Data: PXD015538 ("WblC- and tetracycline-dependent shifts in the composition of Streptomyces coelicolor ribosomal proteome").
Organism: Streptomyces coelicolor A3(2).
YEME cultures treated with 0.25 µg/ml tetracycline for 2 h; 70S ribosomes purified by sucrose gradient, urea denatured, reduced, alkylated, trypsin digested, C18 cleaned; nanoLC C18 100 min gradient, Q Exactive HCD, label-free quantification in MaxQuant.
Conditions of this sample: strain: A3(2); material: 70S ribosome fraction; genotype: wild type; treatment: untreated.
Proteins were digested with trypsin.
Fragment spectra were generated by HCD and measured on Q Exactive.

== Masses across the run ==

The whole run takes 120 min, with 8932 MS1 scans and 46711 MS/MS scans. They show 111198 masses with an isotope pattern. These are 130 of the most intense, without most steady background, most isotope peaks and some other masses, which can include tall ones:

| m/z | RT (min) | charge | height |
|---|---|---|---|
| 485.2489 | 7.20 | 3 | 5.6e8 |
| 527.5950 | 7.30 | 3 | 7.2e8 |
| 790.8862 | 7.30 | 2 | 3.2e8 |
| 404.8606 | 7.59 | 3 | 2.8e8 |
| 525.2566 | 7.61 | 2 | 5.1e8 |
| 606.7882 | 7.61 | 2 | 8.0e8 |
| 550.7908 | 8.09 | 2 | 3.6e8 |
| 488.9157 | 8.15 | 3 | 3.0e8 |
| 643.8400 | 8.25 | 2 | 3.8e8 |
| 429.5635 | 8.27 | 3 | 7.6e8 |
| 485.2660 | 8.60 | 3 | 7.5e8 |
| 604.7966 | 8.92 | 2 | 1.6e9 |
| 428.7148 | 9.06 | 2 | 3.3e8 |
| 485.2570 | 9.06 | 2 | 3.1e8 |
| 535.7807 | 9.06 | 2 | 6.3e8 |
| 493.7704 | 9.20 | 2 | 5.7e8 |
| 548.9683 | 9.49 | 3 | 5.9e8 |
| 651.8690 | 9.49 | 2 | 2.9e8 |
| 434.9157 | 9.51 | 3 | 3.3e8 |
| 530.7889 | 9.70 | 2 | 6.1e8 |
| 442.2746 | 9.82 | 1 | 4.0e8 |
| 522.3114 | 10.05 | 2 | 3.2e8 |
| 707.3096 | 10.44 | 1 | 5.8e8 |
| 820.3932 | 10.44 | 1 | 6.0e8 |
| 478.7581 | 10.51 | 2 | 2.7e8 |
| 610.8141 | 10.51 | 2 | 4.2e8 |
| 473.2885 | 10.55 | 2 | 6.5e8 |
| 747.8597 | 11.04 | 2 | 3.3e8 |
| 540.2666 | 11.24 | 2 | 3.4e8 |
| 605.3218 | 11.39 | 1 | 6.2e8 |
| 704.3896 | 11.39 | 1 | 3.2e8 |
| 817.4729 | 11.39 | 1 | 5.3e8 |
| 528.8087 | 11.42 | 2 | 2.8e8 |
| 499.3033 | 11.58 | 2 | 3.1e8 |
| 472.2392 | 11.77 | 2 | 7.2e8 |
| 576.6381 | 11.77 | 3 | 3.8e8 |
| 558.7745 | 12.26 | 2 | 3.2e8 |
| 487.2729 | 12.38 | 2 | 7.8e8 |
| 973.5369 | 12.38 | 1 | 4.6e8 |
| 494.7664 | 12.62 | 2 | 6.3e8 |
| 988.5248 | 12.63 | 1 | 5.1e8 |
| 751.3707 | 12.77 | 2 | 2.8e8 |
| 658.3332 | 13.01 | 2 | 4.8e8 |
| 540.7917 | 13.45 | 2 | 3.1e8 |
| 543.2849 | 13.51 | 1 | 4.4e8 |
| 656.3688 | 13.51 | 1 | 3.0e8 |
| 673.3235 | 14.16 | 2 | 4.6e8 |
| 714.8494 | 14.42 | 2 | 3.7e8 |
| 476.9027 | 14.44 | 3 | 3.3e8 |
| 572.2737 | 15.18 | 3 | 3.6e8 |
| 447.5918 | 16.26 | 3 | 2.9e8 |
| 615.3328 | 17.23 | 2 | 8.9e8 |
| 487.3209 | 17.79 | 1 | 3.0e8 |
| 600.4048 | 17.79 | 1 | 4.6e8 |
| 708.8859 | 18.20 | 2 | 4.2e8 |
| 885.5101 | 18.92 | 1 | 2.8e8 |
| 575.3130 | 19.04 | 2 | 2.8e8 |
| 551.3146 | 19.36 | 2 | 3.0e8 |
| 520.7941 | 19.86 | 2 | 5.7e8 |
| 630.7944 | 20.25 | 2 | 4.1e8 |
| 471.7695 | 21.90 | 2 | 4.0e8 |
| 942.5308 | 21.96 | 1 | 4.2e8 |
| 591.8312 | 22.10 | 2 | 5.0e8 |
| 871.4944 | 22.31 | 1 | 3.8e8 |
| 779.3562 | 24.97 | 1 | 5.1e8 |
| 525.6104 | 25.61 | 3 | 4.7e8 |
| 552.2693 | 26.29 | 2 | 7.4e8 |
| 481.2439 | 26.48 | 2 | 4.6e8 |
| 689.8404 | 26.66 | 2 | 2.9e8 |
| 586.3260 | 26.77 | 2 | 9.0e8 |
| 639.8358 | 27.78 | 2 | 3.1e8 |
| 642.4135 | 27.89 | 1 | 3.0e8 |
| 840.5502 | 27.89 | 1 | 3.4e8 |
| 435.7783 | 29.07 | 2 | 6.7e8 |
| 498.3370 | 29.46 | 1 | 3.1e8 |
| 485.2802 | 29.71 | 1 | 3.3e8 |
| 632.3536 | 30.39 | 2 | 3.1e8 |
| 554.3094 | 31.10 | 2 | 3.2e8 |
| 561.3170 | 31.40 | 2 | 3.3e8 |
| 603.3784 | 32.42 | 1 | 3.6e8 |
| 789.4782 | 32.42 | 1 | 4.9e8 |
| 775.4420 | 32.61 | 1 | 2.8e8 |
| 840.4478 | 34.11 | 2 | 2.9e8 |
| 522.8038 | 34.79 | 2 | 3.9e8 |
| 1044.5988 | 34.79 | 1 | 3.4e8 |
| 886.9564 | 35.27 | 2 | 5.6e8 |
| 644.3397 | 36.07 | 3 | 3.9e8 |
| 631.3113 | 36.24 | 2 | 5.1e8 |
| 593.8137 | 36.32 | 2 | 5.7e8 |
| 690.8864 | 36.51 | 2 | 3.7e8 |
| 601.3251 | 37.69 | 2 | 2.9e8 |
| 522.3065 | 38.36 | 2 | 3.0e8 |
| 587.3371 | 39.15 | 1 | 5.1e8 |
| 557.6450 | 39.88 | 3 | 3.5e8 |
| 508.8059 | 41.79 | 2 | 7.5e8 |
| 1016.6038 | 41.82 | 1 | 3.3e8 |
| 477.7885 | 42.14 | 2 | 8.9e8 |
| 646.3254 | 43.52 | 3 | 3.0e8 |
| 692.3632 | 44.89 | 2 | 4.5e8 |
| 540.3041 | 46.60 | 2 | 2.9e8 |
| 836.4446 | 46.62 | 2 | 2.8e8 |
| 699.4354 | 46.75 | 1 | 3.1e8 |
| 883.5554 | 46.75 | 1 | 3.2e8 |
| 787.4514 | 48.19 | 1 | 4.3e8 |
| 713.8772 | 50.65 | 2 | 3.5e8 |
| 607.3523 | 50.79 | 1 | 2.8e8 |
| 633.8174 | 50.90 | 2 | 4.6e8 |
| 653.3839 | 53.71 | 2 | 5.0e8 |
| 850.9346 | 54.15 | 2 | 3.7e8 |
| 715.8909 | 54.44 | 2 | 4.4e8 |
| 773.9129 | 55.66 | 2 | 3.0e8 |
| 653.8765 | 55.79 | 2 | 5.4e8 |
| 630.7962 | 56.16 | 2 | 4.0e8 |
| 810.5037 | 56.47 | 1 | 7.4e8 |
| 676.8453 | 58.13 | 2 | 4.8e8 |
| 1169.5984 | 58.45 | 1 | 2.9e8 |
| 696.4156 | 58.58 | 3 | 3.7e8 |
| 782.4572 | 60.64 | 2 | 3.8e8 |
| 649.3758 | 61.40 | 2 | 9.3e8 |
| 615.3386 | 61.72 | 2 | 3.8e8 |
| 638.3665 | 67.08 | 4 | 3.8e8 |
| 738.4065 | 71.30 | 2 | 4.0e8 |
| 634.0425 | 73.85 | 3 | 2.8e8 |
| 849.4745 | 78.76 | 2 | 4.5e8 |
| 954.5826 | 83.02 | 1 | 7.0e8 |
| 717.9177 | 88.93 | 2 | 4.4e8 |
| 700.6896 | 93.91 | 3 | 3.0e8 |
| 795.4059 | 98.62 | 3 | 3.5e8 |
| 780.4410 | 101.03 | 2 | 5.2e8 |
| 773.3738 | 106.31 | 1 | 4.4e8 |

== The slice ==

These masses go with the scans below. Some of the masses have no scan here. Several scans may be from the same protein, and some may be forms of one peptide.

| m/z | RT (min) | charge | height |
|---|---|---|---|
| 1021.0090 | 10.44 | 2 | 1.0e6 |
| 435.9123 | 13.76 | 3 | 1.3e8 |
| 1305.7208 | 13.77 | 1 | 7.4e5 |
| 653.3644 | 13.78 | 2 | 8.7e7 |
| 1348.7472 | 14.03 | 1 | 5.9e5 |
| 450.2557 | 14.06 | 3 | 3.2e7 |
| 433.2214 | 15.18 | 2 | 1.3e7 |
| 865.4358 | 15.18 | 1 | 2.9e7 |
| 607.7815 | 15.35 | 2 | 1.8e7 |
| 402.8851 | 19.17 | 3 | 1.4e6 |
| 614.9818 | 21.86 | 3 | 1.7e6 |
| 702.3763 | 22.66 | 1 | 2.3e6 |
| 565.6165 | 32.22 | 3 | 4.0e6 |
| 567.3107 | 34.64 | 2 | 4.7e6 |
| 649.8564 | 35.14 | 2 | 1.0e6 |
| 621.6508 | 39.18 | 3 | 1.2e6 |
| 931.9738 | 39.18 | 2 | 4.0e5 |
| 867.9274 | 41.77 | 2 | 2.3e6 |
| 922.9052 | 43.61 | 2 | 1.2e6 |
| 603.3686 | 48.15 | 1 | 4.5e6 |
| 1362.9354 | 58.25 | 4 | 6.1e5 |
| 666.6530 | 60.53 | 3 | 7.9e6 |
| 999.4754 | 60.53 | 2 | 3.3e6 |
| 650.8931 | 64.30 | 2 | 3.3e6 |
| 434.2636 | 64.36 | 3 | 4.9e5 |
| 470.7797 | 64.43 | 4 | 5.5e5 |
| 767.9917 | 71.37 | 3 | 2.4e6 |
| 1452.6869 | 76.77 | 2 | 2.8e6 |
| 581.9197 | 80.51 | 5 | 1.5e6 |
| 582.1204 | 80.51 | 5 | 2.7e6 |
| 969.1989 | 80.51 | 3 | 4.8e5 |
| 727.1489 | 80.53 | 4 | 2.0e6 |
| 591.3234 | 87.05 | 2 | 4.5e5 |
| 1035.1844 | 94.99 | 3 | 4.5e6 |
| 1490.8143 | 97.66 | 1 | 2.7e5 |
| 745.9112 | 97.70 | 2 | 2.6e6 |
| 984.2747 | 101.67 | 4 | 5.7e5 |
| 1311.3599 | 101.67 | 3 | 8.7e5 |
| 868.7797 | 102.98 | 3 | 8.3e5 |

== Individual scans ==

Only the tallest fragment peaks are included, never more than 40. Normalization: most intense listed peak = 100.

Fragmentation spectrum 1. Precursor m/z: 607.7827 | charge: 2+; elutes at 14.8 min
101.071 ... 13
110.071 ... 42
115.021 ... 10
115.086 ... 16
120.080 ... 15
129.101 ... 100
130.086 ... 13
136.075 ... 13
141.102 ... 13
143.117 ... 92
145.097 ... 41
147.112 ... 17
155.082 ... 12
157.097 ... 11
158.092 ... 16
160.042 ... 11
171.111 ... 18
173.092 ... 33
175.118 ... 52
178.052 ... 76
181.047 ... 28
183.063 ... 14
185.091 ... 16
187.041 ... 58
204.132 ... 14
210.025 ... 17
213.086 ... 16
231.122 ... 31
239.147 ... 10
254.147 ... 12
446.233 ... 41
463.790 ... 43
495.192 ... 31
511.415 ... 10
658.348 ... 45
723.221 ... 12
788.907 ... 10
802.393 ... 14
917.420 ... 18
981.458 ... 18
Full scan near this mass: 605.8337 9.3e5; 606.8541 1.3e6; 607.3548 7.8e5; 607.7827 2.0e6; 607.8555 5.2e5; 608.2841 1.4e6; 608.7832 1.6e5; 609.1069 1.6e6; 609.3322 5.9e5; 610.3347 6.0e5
Identified fragments: 175.118: y1, 658.348: y6, 802.393: y8, 917.420: y9, 158.092: y1-17, 173.092: a2
Interpretation: (+42.01)-SAPDGSPVGTER, probability 0.75
Protein: Integral membrane transport protein (SCO3565, Q9X930), if the peptide is right

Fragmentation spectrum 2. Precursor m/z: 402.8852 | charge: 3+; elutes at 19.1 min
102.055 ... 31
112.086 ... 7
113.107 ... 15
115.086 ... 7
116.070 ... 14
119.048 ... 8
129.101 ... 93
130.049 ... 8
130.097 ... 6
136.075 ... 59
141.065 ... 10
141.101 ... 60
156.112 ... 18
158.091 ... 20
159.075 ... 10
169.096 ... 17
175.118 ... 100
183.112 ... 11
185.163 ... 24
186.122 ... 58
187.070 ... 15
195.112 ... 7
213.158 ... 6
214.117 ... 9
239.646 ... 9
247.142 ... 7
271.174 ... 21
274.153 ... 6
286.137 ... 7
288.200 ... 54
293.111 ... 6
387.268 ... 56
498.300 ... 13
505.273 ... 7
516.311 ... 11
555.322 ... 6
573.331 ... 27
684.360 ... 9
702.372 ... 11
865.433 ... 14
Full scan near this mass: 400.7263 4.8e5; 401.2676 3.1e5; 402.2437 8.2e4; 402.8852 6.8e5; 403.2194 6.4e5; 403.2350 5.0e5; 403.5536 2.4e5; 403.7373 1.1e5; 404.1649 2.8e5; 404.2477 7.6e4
Identified fragments: 175.118: y1, 288.200: y2, 387.268: y3, 516.311: y4, 573.331: y5, 702.372: y6, 865.433: y7, 214.117: b2, 505.273: b4, 158.091: y1-17, 271.174: y2-17, 498.300: y4-18, 555.322: y5-18, 684.360: y6-18, 186.122: a2, 159.075: EG-28 internal, 185.163: VI-28 internal, 187.070: EG internal, 213.158: VI internal, 286.137: GEV internal, 293.111: YE internal, 102.055: immonium E, 112.086: immonium R-17, 136.075: immonium Y
Interpretation: (+57.02)-GVKYEGEVIR, probability 0.75
Protein: Large ribosomal subunit protein uL6 (rplF, P46786), if the peptide is right

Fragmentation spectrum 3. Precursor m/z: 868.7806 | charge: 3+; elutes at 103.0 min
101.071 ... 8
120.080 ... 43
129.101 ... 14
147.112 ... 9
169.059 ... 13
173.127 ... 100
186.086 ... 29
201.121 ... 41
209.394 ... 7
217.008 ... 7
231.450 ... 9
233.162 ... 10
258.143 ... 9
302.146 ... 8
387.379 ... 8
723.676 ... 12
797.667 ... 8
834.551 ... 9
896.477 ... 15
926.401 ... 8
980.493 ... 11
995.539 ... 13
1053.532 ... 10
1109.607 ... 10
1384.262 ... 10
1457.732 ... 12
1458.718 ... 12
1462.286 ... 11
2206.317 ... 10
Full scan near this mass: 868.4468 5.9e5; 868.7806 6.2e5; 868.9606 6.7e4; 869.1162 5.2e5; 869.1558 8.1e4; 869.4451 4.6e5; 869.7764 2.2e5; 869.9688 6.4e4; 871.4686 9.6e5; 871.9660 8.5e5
Identified fragments: 147.112: y1, 896.477: y8, 995.539: y9, 201.121: b2, 258.143: b3, 980.493: b19(2+), 129.101: y1-18, 173.127: a2, 186.086: GQ internal, 101.071: immonium Q, 120.080: immonium F
Interpretation: SIGQLFASATTEMSALVHDEIALAK at M+1, probability 0.90
Protein: Integral membrane transport protein (SCO3565, Q9X930)

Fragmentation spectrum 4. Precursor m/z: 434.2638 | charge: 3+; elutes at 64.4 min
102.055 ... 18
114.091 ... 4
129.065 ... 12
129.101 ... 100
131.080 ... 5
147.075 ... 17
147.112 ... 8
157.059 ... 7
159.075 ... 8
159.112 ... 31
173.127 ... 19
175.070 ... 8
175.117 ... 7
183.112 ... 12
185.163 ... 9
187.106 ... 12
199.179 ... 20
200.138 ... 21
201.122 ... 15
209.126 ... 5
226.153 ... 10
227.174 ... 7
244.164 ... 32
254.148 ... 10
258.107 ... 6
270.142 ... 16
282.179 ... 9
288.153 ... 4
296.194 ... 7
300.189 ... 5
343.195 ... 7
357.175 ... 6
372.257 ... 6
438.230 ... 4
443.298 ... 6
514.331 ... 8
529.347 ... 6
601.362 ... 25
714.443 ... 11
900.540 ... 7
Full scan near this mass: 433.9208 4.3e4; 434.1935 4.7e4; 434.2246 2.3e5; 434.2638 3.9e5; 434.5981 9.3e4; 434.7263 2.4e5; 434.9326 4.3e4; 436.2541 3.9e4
Identified fragments: 147.112: y1, 244.164: y2, 372.257: y3, 443.298: y4, 514.331: y5, 601.362: y6, 714.443: y7, 900.540: y9, 175.070: b2, 288.153: b3, 129.101: y1-18, 226.153: y2-18, 157.059: b2-18, 270.142: b3-18, 147.075: a2, 282.179: ISV-18 internal, 300.189: ISV internal, 343.195: LSAA internal
Interpretation: SSLISVLSAAKPK, probability 0.99
Protein: GTPase Obg (obg, P95722)

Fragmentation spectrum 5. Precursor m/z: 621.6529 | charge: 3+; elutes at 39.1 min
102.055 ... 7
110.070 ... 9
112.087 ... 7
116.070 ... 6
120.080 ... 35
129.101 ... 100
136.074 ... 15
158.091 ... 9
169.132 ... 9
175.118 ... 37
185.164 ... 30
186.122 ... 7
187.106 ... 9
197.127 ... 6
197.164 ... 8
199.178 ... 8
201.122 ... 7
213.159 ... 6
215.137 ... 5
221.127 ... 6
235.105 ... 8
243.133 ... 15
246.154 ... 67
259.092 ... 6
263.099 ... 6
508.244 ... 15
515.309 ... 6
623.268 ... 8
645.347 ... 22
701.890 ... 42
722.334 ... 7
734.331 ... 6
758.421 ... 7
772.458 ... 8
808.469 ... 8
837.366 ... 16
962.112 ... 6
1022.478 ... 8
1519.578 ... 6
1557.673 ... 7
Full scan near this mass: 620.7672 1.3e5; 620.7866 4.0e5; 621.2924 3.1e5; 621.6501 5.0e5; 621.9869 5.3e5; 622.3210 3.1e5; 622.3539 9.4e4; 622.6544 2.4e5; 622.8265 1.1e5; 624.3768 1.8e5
Identified fragments: 175.118: y1, 246.154: y2, 508.244: y4, 623.268: y5, 722.334: y6, 837.366: y7, 1022.478: y9, 158.091: y1-17, 169.132: b3-18(2+), 102.055: immonium E, 112.087: immonium R-17, 120.080: immonium F
Interpretation: KILEEVEGKDVDFDAR, probability 0.90
Protein: Sugar transporter (SCO5578, Q9ZBQ1)

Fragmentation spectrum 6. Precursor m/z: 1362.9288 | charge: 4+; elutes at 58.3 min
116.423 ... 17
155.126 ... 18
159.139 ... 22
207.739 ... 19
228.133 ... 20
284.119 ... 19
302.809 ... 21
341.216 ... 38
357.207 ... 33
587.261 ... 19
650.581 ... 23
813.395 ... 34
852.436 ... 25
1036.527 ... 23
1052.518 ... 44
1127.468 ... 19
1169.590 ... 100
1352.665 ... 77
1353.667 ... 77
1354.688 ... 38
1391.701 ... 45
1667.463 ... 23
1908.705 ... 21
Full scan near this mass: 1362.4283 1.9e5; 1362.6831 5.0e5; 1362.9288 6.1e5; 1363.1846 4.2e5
Identified fragments: nothing assigned
Interpretation: no peptide assigned

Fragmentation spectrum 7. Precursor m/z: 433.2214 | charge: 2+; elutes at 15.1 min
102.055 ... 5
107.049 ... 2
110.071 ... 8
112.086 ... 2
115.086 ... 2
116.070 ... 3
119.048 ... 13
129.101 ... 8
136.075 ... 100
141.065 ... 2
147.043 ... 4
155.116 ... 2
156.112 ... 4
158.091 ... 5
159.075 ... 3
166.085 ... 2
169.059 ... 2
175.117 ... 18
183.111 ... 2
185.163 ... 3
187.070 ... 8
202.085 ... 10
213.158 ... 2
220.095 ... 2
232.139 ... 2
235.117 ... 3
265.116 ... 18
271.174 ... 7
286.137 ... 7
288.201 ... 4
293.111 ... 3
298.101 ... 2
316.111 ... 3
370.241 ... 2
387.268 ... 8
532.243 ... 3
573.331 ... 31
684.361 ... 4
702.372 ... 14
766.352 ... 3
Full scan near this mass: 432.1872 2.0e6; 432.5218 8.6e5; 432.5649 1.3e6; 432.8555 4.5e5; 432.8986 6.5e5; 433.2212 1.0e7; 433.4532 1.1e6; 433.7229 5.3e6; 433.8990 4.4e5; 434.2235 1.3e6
Identified fragments: 175.117: y1, 288.201: y2, 387.268: y3, 573.331: y5, 702.372: y6, 293.111: b2, 158.091: y1-17, 271.174: y2-17, 370.241: y3-17, 684.361: y6-18, 265.116: a2, 159.075: EG-28 internal, 169.059: EG-18 internal, 185.163: VI-28 internal, 187.070: EG internal, 213.158: VI internal, 286.137: GEV internal, 298.101: EGE-18 internal, 316.111: EGE internal, 102.055: immonium E, 112.086: immonium R-17, 136.075: immonium Y
Interpretation: YEGEVIR, probability 0.99
Protein: Large ribosomal subunit protein uL6 (rplF, P46786)

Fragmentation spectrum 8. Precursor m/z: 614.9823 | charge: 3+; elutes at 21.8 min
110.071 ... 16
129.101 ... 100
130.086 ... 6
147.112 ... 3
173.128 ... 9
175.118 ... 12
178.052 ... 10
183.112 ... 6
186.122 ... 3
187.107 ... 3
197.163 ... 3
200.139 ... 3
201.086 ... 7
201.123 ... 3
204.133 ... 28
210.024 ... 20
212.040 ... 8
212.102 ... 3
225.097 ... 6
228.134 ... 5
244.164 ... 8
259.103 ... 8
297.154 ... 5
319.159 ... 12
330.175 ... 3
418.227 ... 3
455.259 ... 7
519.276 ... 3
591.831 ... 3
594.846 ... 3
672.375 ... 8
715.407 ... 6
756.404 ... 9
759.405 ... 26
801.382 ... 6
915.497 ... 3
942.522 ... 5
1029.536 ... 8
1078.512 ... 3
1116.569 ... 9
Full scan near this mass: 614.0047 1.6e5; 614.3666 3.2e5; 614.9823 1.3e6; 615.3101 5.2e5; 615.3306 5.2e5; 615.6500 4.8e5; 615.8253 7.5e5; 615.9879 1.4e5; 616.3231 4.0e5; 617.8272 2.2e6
Identified fragments: 147.112: y1, 204.133: y2, 319.159: y3, 418.227: y4, 519.276: y5, 1078.512: y10, 801.382: y15(2+), 129.101: y1-18, 130.086: y1-17, 186.122: y2-18, 187.107: y2-17, 110.071: immonium H
Interpretation: LKAEVSHTEDTITVDGK, probability 0.90
Protein: Glyceraldehyde-3-phosphate dehydrogenase (gap, Q9Z518)
Apparently also in the isolation window: ISGGGVSGQAGALR/2 at m/z 615.33, with 175.118: y1, 201.123: b2, 672.375: y7, 759.405: y8, 915.497: y10, 1029.536: y12, 1116.569: y13

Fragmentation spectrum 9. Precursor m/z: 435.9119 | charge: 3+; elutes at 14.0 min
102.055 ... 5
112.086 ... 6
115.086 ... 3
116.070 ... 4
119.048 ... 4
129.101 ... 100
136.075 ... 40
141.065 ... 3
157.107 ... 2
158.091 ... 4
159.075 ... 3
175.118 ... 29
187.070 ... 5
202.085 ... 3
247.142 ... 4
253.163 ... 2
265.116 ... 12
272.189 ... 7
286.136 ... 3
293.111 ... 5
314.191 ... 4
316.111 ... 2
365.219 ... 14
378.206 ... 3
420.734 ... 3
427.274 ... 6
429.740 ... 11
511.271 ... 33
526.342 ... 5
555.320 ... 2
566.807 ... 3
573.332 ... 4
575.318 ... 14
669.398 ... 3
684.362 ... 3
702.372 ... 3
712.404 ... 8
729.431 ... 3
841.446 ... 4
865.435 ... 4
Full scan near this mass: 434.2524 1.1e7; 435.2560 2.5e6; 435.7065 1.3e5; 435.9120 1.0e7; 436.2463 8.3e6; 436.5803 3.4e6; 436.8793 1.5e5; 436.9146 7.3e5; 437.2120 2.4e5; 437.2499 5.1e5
Identified fragments: 175.118: y1, 272.189: y4(2+), 729.431: y6, 365.219: y6(2+), 429.740: y7(2+), 511.271: y8(2+), 575.318: y9(2+), 157.107: y1-18, 158.091: y1-17, 314.191: y2-17, 427.274: y3-17, 526.342: y4-17, 712.404: y6-17, 841.446: y7-17, 420.734: y7-18(2+), 566.807: y9-17(2+), 129.101: a2, 159.075: EG-28 internal, 187.070: EG internal, 265.116: YE-28 internal, 286.136: GEV internal, 293.111: YE internal, 316.111: EGE internal, 102.055: immonium E, 112.086: immonium R-17, 136.075: immonium Y
Interpretation: GVKYEGEVIRR, probability 0.99
Protein: Large ribosomal subunit protein uL6 (rplF, P46786)

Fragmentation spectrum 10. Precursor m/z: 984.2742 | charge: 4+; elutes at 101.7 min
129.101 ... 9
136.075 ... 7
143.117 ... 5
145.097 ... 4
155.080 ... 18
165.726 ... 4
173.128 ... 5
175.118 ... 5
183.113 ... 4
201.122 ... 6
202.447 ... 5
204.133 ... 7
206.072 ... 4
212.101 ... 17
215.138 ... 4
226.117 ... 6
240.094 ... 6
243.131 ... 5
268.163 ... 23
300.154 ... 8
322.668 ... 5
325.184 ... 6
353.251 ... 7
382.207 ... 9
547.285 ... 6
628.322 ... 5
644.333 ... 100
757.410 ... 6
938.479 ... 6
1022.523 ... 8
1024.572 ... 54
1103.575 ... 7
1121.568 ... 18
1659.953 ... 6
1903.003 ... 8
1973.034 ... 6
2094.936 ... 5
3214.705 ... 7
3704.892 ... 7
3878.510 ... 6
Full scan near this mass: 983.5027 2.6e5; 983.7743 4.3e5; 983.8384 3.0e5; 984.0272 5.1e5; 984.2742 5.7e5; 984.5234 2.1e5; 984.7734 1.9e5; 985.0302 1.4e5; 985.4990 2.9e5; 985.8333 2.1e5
Identified fragments: 204.133: y2, 547.285: y6, 644.333: y7, 322.668: y7(2+), 757.410: y8, 1024.572: y11, 300.154: b3, 1022.523: b9, 1121.568: b10, 129.101: y1-18, 1103.575: b10-18, 155.080: PG internal, 173.128: VT-28 internal, 183.113: VT-18 internal, 201.122: VT internal, 212.101: PN internal, 215.138: TL internal, 226.117: PGA internal, 268.163: PGL internal, 325.184: PNL internal, 382.207: PNLG internal, 136.075: immonium Y
Interpretation: IADYPFTTLVPNLGVVTAGETVYTVADVPGLIPGASQGK at M+3, probability 0.60
Protein: GTPase Obg (obg, P95722), if the peptide is right

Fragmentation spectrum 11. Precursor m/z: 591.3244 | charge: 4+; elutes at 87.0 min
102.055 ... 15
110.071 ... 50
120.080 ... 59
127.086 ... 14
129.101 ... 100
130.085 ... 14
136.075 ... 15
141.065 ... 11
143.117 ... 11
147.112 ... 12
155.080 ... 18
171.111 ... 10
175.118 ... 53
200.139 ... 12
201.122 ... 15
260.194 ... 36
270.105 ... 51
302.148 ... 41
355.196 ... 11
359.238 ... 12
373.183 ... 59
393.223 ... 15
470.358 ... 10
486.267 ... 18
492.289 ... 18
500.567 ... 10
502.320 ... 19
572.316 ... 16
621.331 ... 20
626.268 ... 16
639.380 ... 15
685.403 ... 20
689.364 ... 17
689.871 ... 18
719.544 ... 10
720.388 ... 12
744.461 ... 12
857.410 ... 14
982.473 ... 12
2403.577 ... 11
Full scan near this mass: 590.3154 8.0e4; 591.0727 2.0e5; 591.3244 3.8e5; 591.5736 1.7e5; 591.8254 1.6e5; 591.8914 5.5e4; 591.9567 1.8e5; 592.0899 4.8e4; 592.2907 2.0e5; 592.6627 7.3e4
Identified fragments: 147.112: y1, 260.194: y2, 502.320: y4, 639.380: y5, 689.364: y12(2+), 200.139: b2, 572.316: b6, 685.403: b7, 129.101: y1-18, 130.085: y1-17, 270.105: PGD internal, 302.148: PGF internal, 373.183: APGF internal, 486.267: PGFAL internal, 102.055: immonium E, 110.071: immonium H, 120.080: immonium F, 689.871: y12(2+)+i
Interpretation: KAPGFALLGEPGDLQDIHLELK at M+1, probability 0.90
Protein: GTPase Obg (obg, P95722)

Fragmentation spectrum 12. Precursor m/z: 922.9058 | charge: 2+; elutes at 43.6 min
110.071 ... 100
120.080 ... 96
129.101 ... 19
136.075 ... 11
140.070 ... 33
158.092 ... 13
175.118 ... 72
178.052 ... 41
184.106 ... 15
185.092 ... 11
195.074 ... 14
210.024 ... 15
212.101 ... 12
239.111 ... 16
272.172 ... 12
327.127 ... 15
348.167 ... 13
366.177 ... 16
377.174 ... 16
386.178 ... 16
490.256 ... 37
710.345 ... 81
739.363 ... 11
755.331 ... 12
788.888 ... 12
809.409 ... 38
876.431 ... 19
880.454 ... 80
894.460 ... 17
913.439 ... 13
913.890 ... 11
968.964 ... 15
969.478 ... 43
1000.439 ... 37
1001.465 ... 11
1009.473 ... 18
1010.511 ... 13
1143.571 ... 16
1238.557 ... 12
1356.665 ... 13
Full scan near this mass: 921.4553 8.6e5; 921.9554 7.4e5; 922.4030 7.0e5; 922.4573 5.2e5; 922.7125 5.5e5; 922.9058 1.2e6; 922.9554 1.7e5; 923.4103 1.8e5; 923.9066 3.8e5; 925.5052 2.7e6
Identified fragments: 175.118: y1, 377.174: y3, 490.256: y4, 710.345: y6, 809.409: y7, 880.454: y8, 1009.473: y9, 1238.557: y11, 158.092: y1-17, 212.101: b2-18, 327.127: b3-18, 913.890: precursor-17(2+), 120.080: immonium F, 136.075: immonium Y
Interpretation: QTDFNNDEAVGYLSDR at M+1, probability 0.90
Protein: GTPase Obg (obg, P95722)

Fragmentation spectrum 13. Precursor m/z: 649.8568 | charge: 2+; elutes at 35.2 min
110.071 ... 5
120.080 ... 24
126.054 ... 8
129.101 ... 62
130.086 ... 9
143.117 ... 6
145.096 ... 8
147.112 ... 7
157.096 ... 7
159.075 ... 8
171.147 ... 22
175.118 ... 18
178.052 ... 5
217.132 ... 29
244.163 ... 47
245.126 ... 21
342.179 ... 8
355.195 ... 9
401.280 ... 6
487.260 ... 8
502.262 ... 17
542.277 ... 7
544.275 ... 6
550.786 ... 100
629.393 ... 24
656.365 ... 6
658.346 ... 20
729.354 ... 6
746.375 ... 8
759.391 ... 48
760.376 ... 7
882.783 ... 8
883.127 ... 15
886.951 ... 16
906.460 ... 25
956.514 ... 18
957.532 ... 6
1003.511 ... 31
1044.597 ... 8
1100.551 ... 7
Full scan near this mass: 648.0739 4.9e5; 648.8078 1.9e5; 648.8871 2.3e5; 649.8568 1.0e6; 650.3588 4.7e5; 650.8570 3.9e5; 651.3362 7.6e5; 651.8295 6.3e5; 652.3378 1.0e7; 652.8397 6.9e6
Identified fragments: 147.112: y1, 244.163: y2, 658.346: y6, 759.391: y7, 906.460: y8, 1003.511: y9, 502.262: y9(2+), 550.786: y10(2+), 129.101: y1-18, 130.086: y1-17, 355.195: y3-17, 542.277: y10-17(2+), 171.147: a2, 217.132: PF-28 internal, 245.126: PF internal, 342.179: PPF internal, 544.275: PPFTT internal, 120.080: immonium F
Interpretation: VVPPFTTANQPK, probability 0.99
Protein: N-acetylmuramoyl-L-alanine amidase (SCO2116, Q9S2M7)

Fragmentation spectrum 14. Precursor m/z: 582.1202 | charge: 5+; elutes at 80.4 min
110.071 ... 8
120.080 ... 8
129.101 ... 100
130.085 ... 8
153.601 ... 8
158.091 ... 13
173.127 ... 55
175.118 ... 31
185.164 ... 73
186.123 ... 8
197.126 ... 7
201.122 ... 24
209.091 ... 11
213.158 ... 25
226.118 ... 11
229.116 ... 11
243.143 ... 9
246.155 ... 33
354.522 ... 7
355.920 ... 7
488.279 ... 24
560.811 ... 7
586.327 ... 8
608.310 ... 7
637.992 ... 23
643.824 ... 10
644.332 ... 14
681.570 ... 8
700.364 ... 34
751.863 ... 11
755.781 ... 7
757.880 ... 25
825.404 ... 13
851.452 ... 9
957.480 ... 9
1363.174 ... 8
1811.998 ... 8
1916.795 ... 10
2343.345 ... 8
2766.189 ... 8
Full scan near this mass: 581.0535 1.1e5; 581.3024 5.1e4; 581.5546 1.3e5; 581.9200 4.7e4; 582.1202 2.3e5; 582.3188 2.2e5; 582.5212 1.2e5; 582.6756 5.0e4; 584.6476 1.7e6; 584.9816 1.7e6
Identified fragments: 175.118: y1, 246.155: y2, 488.279: y4, 700.364: y6, 608.310: y10(2+), 643.824: y11(2+), 757.880: y13(2+), 637.992: y17(3+), 213.158: b2, 158.091: y1-17, 185.164: a2, 186.123: GK internal, 197.126: VP internal, 201.122: ID-28 internal, 229.116: ID internal, 243.143: NK internal, 644.332: y11(2+)+i
Interpretation: IVVLNKIDVPDGKDLAEMVRPDLEAR at M+1, probability 0.90
Protein: GTPase Obg (obg, P95722)

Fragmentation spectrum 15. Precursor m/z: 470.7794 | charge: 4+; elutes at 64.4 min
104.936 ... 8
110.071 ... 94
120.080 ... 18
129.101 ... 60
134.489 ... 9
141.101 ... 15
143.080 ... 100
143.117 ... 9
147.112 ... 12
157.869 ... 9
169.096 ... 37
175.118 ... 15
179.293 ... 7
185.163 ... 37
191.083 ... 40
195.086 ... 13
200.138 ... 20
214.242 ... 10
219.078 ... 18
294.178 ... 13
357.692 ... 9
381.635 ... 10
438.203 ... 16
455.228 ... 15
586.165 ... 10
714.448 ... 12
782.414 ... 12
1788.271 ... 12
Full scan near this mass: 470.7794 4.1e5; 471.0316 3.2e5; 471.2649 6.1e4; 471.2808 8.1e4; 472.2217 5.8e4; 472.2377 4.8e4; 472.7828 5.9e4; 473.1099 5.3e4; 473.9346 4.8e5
Identified fragments: nothing assigned
Interpretation: none found

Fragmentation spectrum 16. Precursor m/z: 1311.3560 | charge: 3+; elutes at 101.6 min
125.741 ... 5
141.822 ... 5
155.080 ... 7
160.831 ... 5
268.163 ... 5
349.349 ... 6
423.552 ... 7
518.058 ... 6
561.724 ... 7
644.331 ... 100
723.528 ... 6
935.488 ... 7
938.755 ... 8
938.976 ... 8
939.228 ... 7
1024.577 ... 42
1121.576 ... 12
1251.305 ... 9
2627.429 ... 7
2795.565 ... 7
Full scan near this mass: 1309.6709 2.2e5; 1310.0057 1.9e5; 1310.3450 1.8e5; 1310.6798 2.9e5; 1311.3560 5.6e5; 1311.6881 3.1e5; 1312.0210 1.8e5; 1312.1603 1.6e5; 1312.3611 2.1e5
Identified fragments: 644.331: y7, 1024.577: y11, 1121.576: b10, 155.080: PG internal, 268.163: PGL internal
Interpretation: IADYPFTTLVPNLGVVTAGETVYTVADVPGLIPGASQGK at M+1, probability 0.55
Protein: GTPase Obg (obg, P95722), if the peptide is right

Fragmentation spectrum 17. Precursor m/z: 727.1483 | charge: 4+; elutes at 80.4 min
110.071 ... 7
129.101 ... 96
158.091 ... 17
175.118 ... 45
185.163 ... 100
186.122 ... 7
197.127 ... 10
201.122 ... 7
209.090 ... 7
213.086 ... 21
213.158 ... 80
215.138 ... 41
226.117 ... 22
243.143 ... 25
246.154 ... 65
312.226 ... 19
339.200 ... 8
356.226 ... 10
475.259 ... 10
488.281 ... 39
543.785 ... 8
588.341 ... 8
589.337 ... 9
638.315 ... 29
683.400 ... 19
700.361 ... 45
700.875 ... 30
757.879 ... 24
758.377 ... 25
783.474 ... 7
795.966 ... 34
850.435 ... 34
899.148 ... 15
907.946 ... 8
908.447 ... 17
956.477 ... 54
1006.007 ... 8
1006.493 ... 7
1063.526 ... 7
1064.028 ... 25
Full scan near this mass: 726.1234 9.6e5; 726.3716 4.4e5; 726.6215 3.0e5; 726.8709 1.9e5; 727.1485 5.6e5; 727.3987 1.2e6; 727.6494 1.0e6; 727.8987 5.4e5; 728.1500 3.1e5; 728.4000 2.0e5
Identified fragments: 175.118: y1, 246.154: y2, 488.281: y4, 700.361: y6, 543.785: y9(2+), 757.879: y13(2+), 850.435: y15(2+), 907.946: y16(2+), 956.477: y17(2+), 1006.007: y18(2+), 1063.526: y19(2+), 213.158: b2, 312.226: b3, 158.091: y1-17, 185.163: a2, 186.122: GK internal, 197.127: VP internal, 213.086: PD internal, 243.143: NK internal, 356.226: LNK internal, 758.377: y13(2+)+i, 908.447: y16(2+)+i
Interpretation: IVVLNKIDVPDGKDLAEMVRPDLEAR, probability 0.99
Protein: GTPase Obg (obg, P95722)

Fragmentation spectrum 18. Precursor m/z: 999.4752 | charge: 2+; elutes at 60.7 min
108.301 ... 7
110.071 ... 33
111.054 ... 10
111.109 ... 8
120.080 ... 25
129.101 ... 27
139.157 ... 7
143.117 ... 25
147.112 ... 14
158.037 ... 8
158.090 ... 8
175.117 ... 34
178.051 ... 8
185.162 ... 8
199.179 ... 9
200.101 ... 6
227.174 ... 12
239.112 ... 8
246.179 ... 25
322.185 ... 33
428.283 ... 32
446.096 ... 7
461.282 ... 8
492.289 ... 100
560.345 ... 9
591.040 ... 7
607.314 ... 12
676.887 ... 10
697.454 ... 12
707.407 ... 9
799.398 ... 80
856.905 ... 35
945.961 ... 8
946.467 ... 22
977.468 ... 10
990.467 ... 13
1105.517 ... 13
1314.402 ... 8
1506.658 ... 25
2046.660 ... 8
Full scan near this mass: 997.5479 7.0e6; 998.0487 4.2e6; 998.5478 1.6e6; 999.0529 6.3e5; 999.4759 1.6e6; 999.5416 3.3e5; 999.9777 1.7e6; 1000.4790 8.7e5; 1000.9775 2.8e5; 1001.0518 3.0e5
Identified fragments: 175.117: y1, 322.185: y2, 492.289: y4, 607.314: y5, 799.398: y14(2+), 856.905: y15(2+), 1506.658: b14, 158.090: y1-17, 1105.517: y9-17, 143.117: a2, 990.467: precursor-18(2+), 120.080: immonium F
Interpretation: AVDDAGFTVTREEDGLFR, probability 0.90
Protein: GTPase Obg (obg, P95722)

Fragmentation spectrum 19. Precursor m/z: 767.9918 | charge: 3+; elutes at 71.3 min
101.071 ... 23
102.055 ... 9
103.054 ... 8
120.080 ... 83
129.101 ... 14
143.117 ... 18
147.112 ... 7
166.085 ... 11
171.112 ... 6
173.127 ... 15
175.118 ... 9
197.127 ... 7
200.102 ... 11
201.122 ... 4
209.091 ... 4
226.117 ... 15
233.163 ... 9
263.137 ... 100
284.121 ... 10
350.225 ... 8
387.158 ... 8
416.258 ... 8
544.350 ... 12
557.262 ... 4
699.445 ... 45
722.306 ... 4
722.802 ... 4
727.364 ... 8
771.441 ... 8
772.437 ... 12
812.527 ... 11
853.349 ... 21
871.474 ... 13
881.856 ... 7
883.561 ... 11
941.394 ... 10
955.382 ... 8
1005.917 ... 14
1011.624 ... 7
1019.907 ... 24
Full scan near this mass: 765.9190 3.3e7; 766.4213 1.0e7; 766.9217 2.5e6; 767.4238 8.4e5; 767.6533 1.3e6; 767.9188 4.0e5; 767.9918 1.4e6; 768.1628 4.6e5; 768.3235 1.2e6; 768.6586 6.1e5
Identified fragments: 166.085: y1, 263.137: y2, 387.158: b3, 722.306: b12(2+), 853.349: b14(2+), 881.856: b15(2+), 955.382: b16(2+), 1019.907: b17(2+), 200.102: AQ internal, 101.071: immonium Q, 102.055: immonium E, 120.080: immonium F, 722.802: b12(2+)+i
Interpretation: DRDAERDEAQQEFDGFEPF at M+1, probability 0.90
Protein: GTPase Obg (obg, P95722)

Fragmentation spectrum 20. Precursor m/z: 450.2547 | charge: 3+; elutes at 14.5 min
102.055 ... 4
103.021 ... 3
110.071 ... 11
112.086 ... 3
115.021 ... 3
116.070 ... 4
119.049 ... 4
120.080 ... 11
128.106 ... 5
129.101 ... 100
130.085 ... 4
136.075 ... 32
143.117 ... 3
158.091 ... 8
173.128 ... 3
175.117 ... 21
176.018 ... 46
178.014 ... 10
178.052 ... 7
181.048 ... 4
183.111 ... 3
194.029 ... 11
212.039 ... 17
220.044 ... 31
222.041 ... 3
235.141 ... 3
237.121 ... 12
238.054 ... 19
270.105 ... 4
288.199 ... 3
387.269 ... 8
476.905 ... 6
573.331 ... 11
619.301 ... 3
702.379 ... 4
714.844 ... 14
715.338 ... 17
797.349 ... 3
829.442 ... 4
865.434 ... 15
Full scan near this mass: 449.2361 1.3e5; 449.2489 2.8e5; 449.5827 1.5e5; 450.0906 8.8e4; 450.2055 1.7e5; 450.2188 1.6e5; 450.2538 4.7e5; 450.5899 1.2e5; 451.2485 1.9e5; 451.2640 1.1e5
Compared with scan 7, this peptide measures about 483.31 Da heavier. The peaks in common include scan 7's y1, y2, y3, y5 and y6.
Identified fragments: 175.117: y1, 288.199: y2, 387.269: y3, 573.331: y5, 702.379: y6, 865.434: y7, 158.091: y1-17, 183.111: b2-17, 120.080: b3-18(2+), 102.055: immonium E, 112.086: immonium R-17, 136.075: immonium Y
Interpretation: AKGVKYEGEVIR, probability 0.98
Protein: Large ribosomal subunit protein uL6 (rplF, P46786)

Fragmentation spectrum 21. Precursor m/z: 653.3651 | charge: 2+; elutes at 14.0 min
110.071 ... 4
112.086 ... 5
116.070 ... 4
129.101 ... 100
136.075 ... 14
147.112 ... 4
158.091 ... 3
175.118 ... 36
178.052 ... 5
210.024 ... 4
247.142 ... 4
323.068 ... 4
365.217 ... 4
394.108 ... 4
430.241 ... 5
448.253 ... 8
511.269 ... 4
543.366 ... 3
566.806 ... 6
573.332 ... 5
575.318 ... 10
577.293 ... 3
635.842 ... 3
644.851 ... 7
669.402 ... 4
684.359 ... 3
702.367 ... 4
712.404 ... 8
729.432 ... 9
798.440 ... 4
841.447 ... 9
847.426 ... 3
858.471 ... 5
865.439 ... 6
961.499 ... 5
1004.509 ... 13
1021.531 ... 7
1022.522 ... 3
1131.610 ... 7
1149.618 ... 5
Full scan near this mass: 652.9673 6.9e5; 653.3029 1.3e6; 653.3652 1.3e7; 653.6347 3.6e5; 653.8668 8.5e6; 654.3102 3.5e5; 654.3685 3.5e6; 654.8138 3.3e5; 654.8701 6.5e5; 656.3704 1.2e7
The same neutral mass as scan 9, in a different charge state and at about the same time. Shared peaks include that scan's y1, y6, y6(2+), y8(2+) and y9(2+).
Identified fragments: 175.118: y1, 543.366: y4, 729.432: y6, 365.217: y6(2+), 858.471: y7, 1021.531: y8, 511.269: y8(2+), 1149.618: y9, 575.318: y9(2+), 448.253: b4, 577.293: b5, 1131.610: b10, 158.091: y1-17, 712.404: y6-17, 841.447: y7-17, 1004.509: y8-17, 566.806: y9-17(2+), 430.241: b4-18, 129.101: a2, 644.851: precursor-17(2+), 112.086: immonium R-17, 136.075: immonium Y
Interpretation: GVKYEGEVIRR, probability 0.99
Protein: Large ribosomal subunit protein uL6 (rplF, P46786)

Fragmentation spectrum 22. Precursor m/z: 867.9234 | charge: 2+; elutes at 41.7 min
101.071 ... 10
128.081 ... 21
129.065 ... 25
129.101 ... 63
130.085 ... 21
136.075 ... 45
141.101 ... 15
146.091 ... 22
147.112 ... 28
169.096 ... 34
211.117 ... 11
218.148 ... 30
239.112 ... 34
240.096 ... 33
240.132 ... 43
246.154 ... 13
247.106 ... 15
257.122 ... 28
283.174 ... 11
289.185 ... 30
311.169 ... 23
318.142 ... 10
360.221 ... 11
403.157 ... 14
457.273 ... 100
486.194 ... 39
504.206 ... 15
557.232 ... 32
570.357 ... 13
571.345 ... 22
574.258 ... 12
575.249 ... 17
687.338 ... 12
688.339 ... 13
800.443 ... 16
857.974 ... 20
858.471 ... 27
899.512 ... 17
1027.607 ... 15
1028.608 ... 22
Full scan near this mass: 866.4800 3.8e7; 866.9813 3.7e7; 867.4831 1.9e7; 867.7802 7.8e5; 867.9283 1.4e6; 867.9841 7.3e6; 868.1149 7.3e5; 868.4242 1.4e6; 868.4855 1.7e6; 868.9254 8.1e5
Identified fragments: 246.154: y2
Interpretation: ILEEVEGKDVDFDAR, probability 0.35; else AMATGSARLESC(+57.02)PRAR at M+1, probability 0.10
The fragments do not clearly separate these candidates.
Protein: Sugar transporter (SCO5578, Q9ZBQ1), if the peptide is right

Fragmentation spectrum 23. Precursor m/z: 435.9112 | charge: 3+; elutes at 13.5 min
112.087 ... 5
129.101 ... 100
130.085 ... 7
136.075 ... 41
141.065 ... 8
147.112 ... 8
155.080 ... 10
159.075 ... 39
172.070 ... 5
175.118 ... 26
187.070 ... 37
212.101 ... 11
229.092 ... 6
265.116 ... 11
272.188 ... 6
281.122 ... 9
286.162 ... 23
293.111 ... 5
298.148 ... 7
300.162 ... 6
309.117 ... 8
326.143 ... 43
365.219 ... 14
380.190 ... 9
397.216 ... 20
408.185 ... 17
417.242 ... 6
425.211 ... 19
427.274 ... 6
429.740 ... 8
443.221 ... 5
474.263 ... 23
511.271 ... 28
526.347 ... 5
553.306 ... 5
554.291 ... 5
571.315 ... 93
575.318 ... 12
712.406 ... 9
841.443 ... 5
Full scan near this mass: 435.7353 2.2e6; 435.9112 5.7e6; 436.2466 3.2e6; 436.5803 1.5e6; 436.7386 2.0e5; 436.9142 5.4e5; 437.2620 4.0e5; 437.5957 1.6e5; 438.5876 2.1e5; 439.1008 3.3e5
The same precursor as scan 9. Recurring here: that scan's y1, y4(2+), y6(2+), y7(2+), y8(2+) and y9(2+).
Identified fragments: 175.118: y1, 272.188: y4(2+), 365.219: y6(2+), 429.740: y7(2+), 511.271: y8(2+), 575.318: y9(2+), 427.274: y3-17, 526.347: y4-17, 712.406: y6-17, 841.443: y7-17, 129.101: a2, 112.087: immonium R-17, 136.075: immonium Y
Interpretation: GVKYEGEVIRR, probability 0.99
Protein: Large ribosomal subunit protein uL6 (rplF, P46786)

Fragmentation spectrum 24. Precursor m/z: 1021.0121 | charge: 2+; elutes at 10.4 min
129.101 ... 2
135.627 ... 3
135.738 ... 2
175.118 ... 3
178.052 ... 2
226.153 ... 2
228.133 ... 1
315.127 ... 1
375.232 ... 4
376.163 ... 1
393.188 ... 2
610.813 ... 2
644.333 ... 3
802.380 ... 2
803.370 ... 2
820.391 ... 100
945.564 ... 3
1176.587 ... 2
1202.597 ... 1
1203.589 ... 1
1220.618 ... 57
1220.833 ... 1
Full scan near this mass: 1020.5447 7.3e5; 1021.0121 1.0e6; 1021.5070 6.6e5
Identified fragments: nothing assigned
Interpretation: no peptide assigned

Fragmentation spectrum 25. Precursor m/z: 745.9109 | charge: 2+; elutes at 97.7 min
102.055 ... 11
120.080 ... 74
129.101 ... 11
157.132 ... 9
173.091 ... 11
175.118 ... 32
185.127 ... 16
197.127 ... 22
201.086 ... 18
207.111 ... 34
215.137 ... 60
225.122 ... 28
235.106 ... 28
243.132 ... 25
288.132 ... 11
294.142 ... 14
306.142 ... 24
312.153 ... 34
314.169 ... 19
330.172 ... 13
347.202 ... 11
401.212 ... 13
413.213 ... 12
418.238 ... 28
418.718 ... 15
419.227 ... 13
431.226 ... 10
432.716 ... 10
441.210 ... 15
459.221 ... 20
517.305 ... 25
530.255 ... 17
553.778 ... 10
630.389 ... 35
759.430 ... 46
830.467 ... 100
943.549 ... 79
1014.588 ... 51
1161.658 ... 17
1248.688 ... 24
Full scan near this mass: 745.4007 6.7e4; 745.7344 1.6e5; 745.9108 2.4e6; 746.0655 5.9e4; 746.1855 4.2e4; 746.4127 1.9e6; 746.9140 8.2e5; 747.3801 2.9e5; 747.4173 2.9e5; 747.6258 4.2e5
Identified fragments: 175.118: y1, 347.202: y3, 418.238: y4, 517.305: y5, 630.389: y6, 759.430: y7, 830.467: y8, 943.549: y9, 1014.588: y10, 1161.658: y11, 1248.688: y12, 243.132: b2, 330.172: y3-17, 401.212: y4-17, 225.122: b2-18, 312.153: b3-18, 459.221: b4-18, 530.255: b5-18, 102.055: a1, 215.137: a2, 157.132: AL-28 internal, 173.091: AT internal, 185.127: AL internal, 201.086: AE internal, 207.111: SF-28 internal, 235.106: SF internal, 288.132: SFA-18 internal, 306.142: SFA internal, 314.169: LAE internal, 419.227: LSFA internal, 120.080: immonium F
Interpretation: ELSFALAELVATAR, probability 0.99
Protein: GTPase Obg (obg, P95722)

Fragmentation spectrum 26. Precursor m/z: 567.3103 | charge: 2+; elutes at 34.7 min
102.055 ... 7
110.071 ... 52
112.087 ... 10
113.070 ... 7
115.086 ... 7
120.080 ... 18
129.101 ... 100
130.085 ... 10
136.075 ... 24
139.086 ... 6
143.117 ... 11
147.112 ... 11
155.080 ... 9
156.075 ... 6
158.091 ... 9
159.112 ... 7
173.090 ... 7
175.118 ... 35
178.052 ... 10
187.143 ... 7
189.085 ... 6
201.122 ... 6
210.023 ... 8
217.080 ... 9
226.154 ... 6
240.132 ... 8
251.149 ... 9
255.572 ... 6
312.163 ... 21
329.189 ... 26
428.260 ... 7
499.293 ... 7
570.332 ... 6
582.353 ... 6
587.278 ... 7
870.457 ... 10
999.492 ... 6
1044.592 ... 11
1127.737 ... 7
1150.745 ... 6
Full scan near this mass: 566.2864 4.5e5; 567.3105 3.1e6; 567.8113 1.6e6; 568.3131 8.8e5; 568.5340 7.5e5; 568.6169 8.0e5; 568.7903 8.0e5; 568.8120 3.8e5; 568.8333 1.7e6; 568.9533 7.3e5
Identified fragments: nothing assigned
Interpretation: unidentified

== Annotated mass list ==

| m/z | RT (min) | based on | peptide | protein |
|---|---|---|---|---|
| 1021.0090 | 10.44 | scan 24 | unassigned | - |
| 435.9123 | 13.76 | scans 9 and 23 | GVKYEGEVIRR | rplF |
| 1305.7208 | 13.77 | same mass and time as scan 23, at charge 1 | GVKYEGEVIRR | rplF |
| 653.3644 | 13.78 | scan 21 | GVKYEGEVIRR | rplF |
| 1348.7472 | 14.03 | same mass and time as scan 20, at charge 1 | AKGVKYEGEVIR | rplF |
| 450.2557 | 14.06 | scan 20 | AKGVKYEGEVIR | rplF |
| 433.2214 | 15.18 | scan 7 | YEGEVIR | rplF |
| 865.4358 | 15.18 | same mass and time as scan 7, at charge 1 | YEGEVIR | rplF |
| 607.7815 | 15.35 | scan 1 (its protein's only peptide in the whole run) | (+42.01)-SAPDGSPVGTER (uncertain) | Integral membrane transport protein (Q9X930), if the peptide is right (rests on one peptide) |
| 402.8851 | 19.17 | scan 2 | (+57.02)-GVKYEGEVIR (uncertain) | rplF, if the peptide is right |
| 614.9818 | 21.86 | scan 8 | LKAEVSHTEDTITVDGK | gap |
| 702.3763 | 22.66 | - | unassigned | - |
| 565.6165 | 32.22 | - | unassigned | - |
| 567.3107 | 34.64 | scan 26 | unassigned | - |
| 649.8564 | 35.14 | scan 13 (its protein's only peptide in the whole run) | VVPPFTTANQPK | N-acetylmuramoyl-L-alanine amidase (Q9S2M7) (rests on one peptide) |
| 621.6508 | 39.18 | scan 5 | KILEEVEGKDVDFDAR | Sugar transporter (Q9ZBQ1) |
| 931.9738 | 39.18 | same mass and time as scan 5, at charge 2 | KILEEVEGKDVDFDAR | Sugar transporter (Q9ZBQ1) |
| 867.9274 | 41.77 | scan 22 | ILEEVEGKDVDFDAR (only a guess) | Sugar transporter (Q9ZBQ1), if the peptide is right |
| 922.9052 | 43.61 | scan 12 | QTDFNNDEAVGYLSDR at M+1 | obg |
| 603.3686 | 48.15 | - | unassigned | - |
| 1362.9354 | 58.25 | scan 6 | unassigned | - |
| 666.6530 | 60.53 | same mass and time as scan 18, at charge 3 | AVDDAGFTVTREEDGLFR | obg |
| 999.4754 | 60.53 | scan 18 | AVDDAGFTVTREEDGLFR | obg |
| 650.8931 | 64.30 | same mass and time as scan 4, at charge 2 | SSLISVLSAAKPK | obg |
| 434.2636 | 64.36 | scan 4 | SSLISVLSAAKPK | obg |
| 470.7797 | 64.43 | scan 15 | unassigned | - |
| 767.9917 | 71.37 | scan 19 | DRDAERDEAQQEFDGFEPF at M+1 | obg |
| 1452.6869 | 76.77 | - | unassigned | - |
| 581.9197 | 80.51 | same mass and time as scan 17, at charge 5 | IVVLNKIDVPDGKDLAEMVRPDLEAR | obg |
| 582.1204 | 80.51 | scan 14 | IVVLNKIDVPDGKDLAEMVRPDLEAR at M+1 | obg |
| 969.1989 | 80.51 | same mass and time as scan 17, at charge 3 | IVVLNKIDVPDGKDLAEMVRPDLEAR | obg |
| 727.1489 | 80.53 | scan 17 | IVVLNKIDVPDGKDLAEMVRPDLEAR | obg |
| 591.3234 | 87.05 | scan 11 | KAPGFALLGEPGDLQDIHLELK at M+1 | obg |
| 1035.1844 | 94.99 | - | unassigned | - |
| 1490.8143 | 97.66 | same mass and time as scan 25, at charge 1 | ELSFALAELVATAR | obg |
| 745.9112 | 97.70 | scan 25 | ELSFALAELVATAR | obg |
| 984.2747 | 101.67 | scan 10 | IADYPFTTLVPNLGVVTAGETVYTVADVPGLIPGASQGK at M+3 (uncertain) | obg, if the peptide is right |
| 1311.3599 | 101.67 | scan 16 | IADYPFTTLVPNLGVVTAGETVYTVADVPGLIPGASQGK at M+1 (uncertain) | obg, if the peptide is right |
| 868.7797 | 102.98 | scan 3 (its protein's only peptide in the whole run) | SIGQLFASATTEMSALVHDEIALAK at M+1 | Integral membrane transport protein (Q9X930) (rests on one peptide) |

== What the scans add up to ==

- Scans 4, 11, 12, 14, 17, 18, 19 and 25: 7 peptides of GTPase Obg (obg, P95722). These scans cover residues 136-157, 173-185, 278-303, 320-333, 350-367, 379-394 and 460-478 of its 478 residues. Scans 10 and 16 may belong here too.
- Scans 7, 9, 20, 21 and 23: 3 peptides of Large ribosomal subunit protein uL6 (rplF, P46786). These scans cover residues 160-172 of its 179 residues. Scan 2 may belong here too.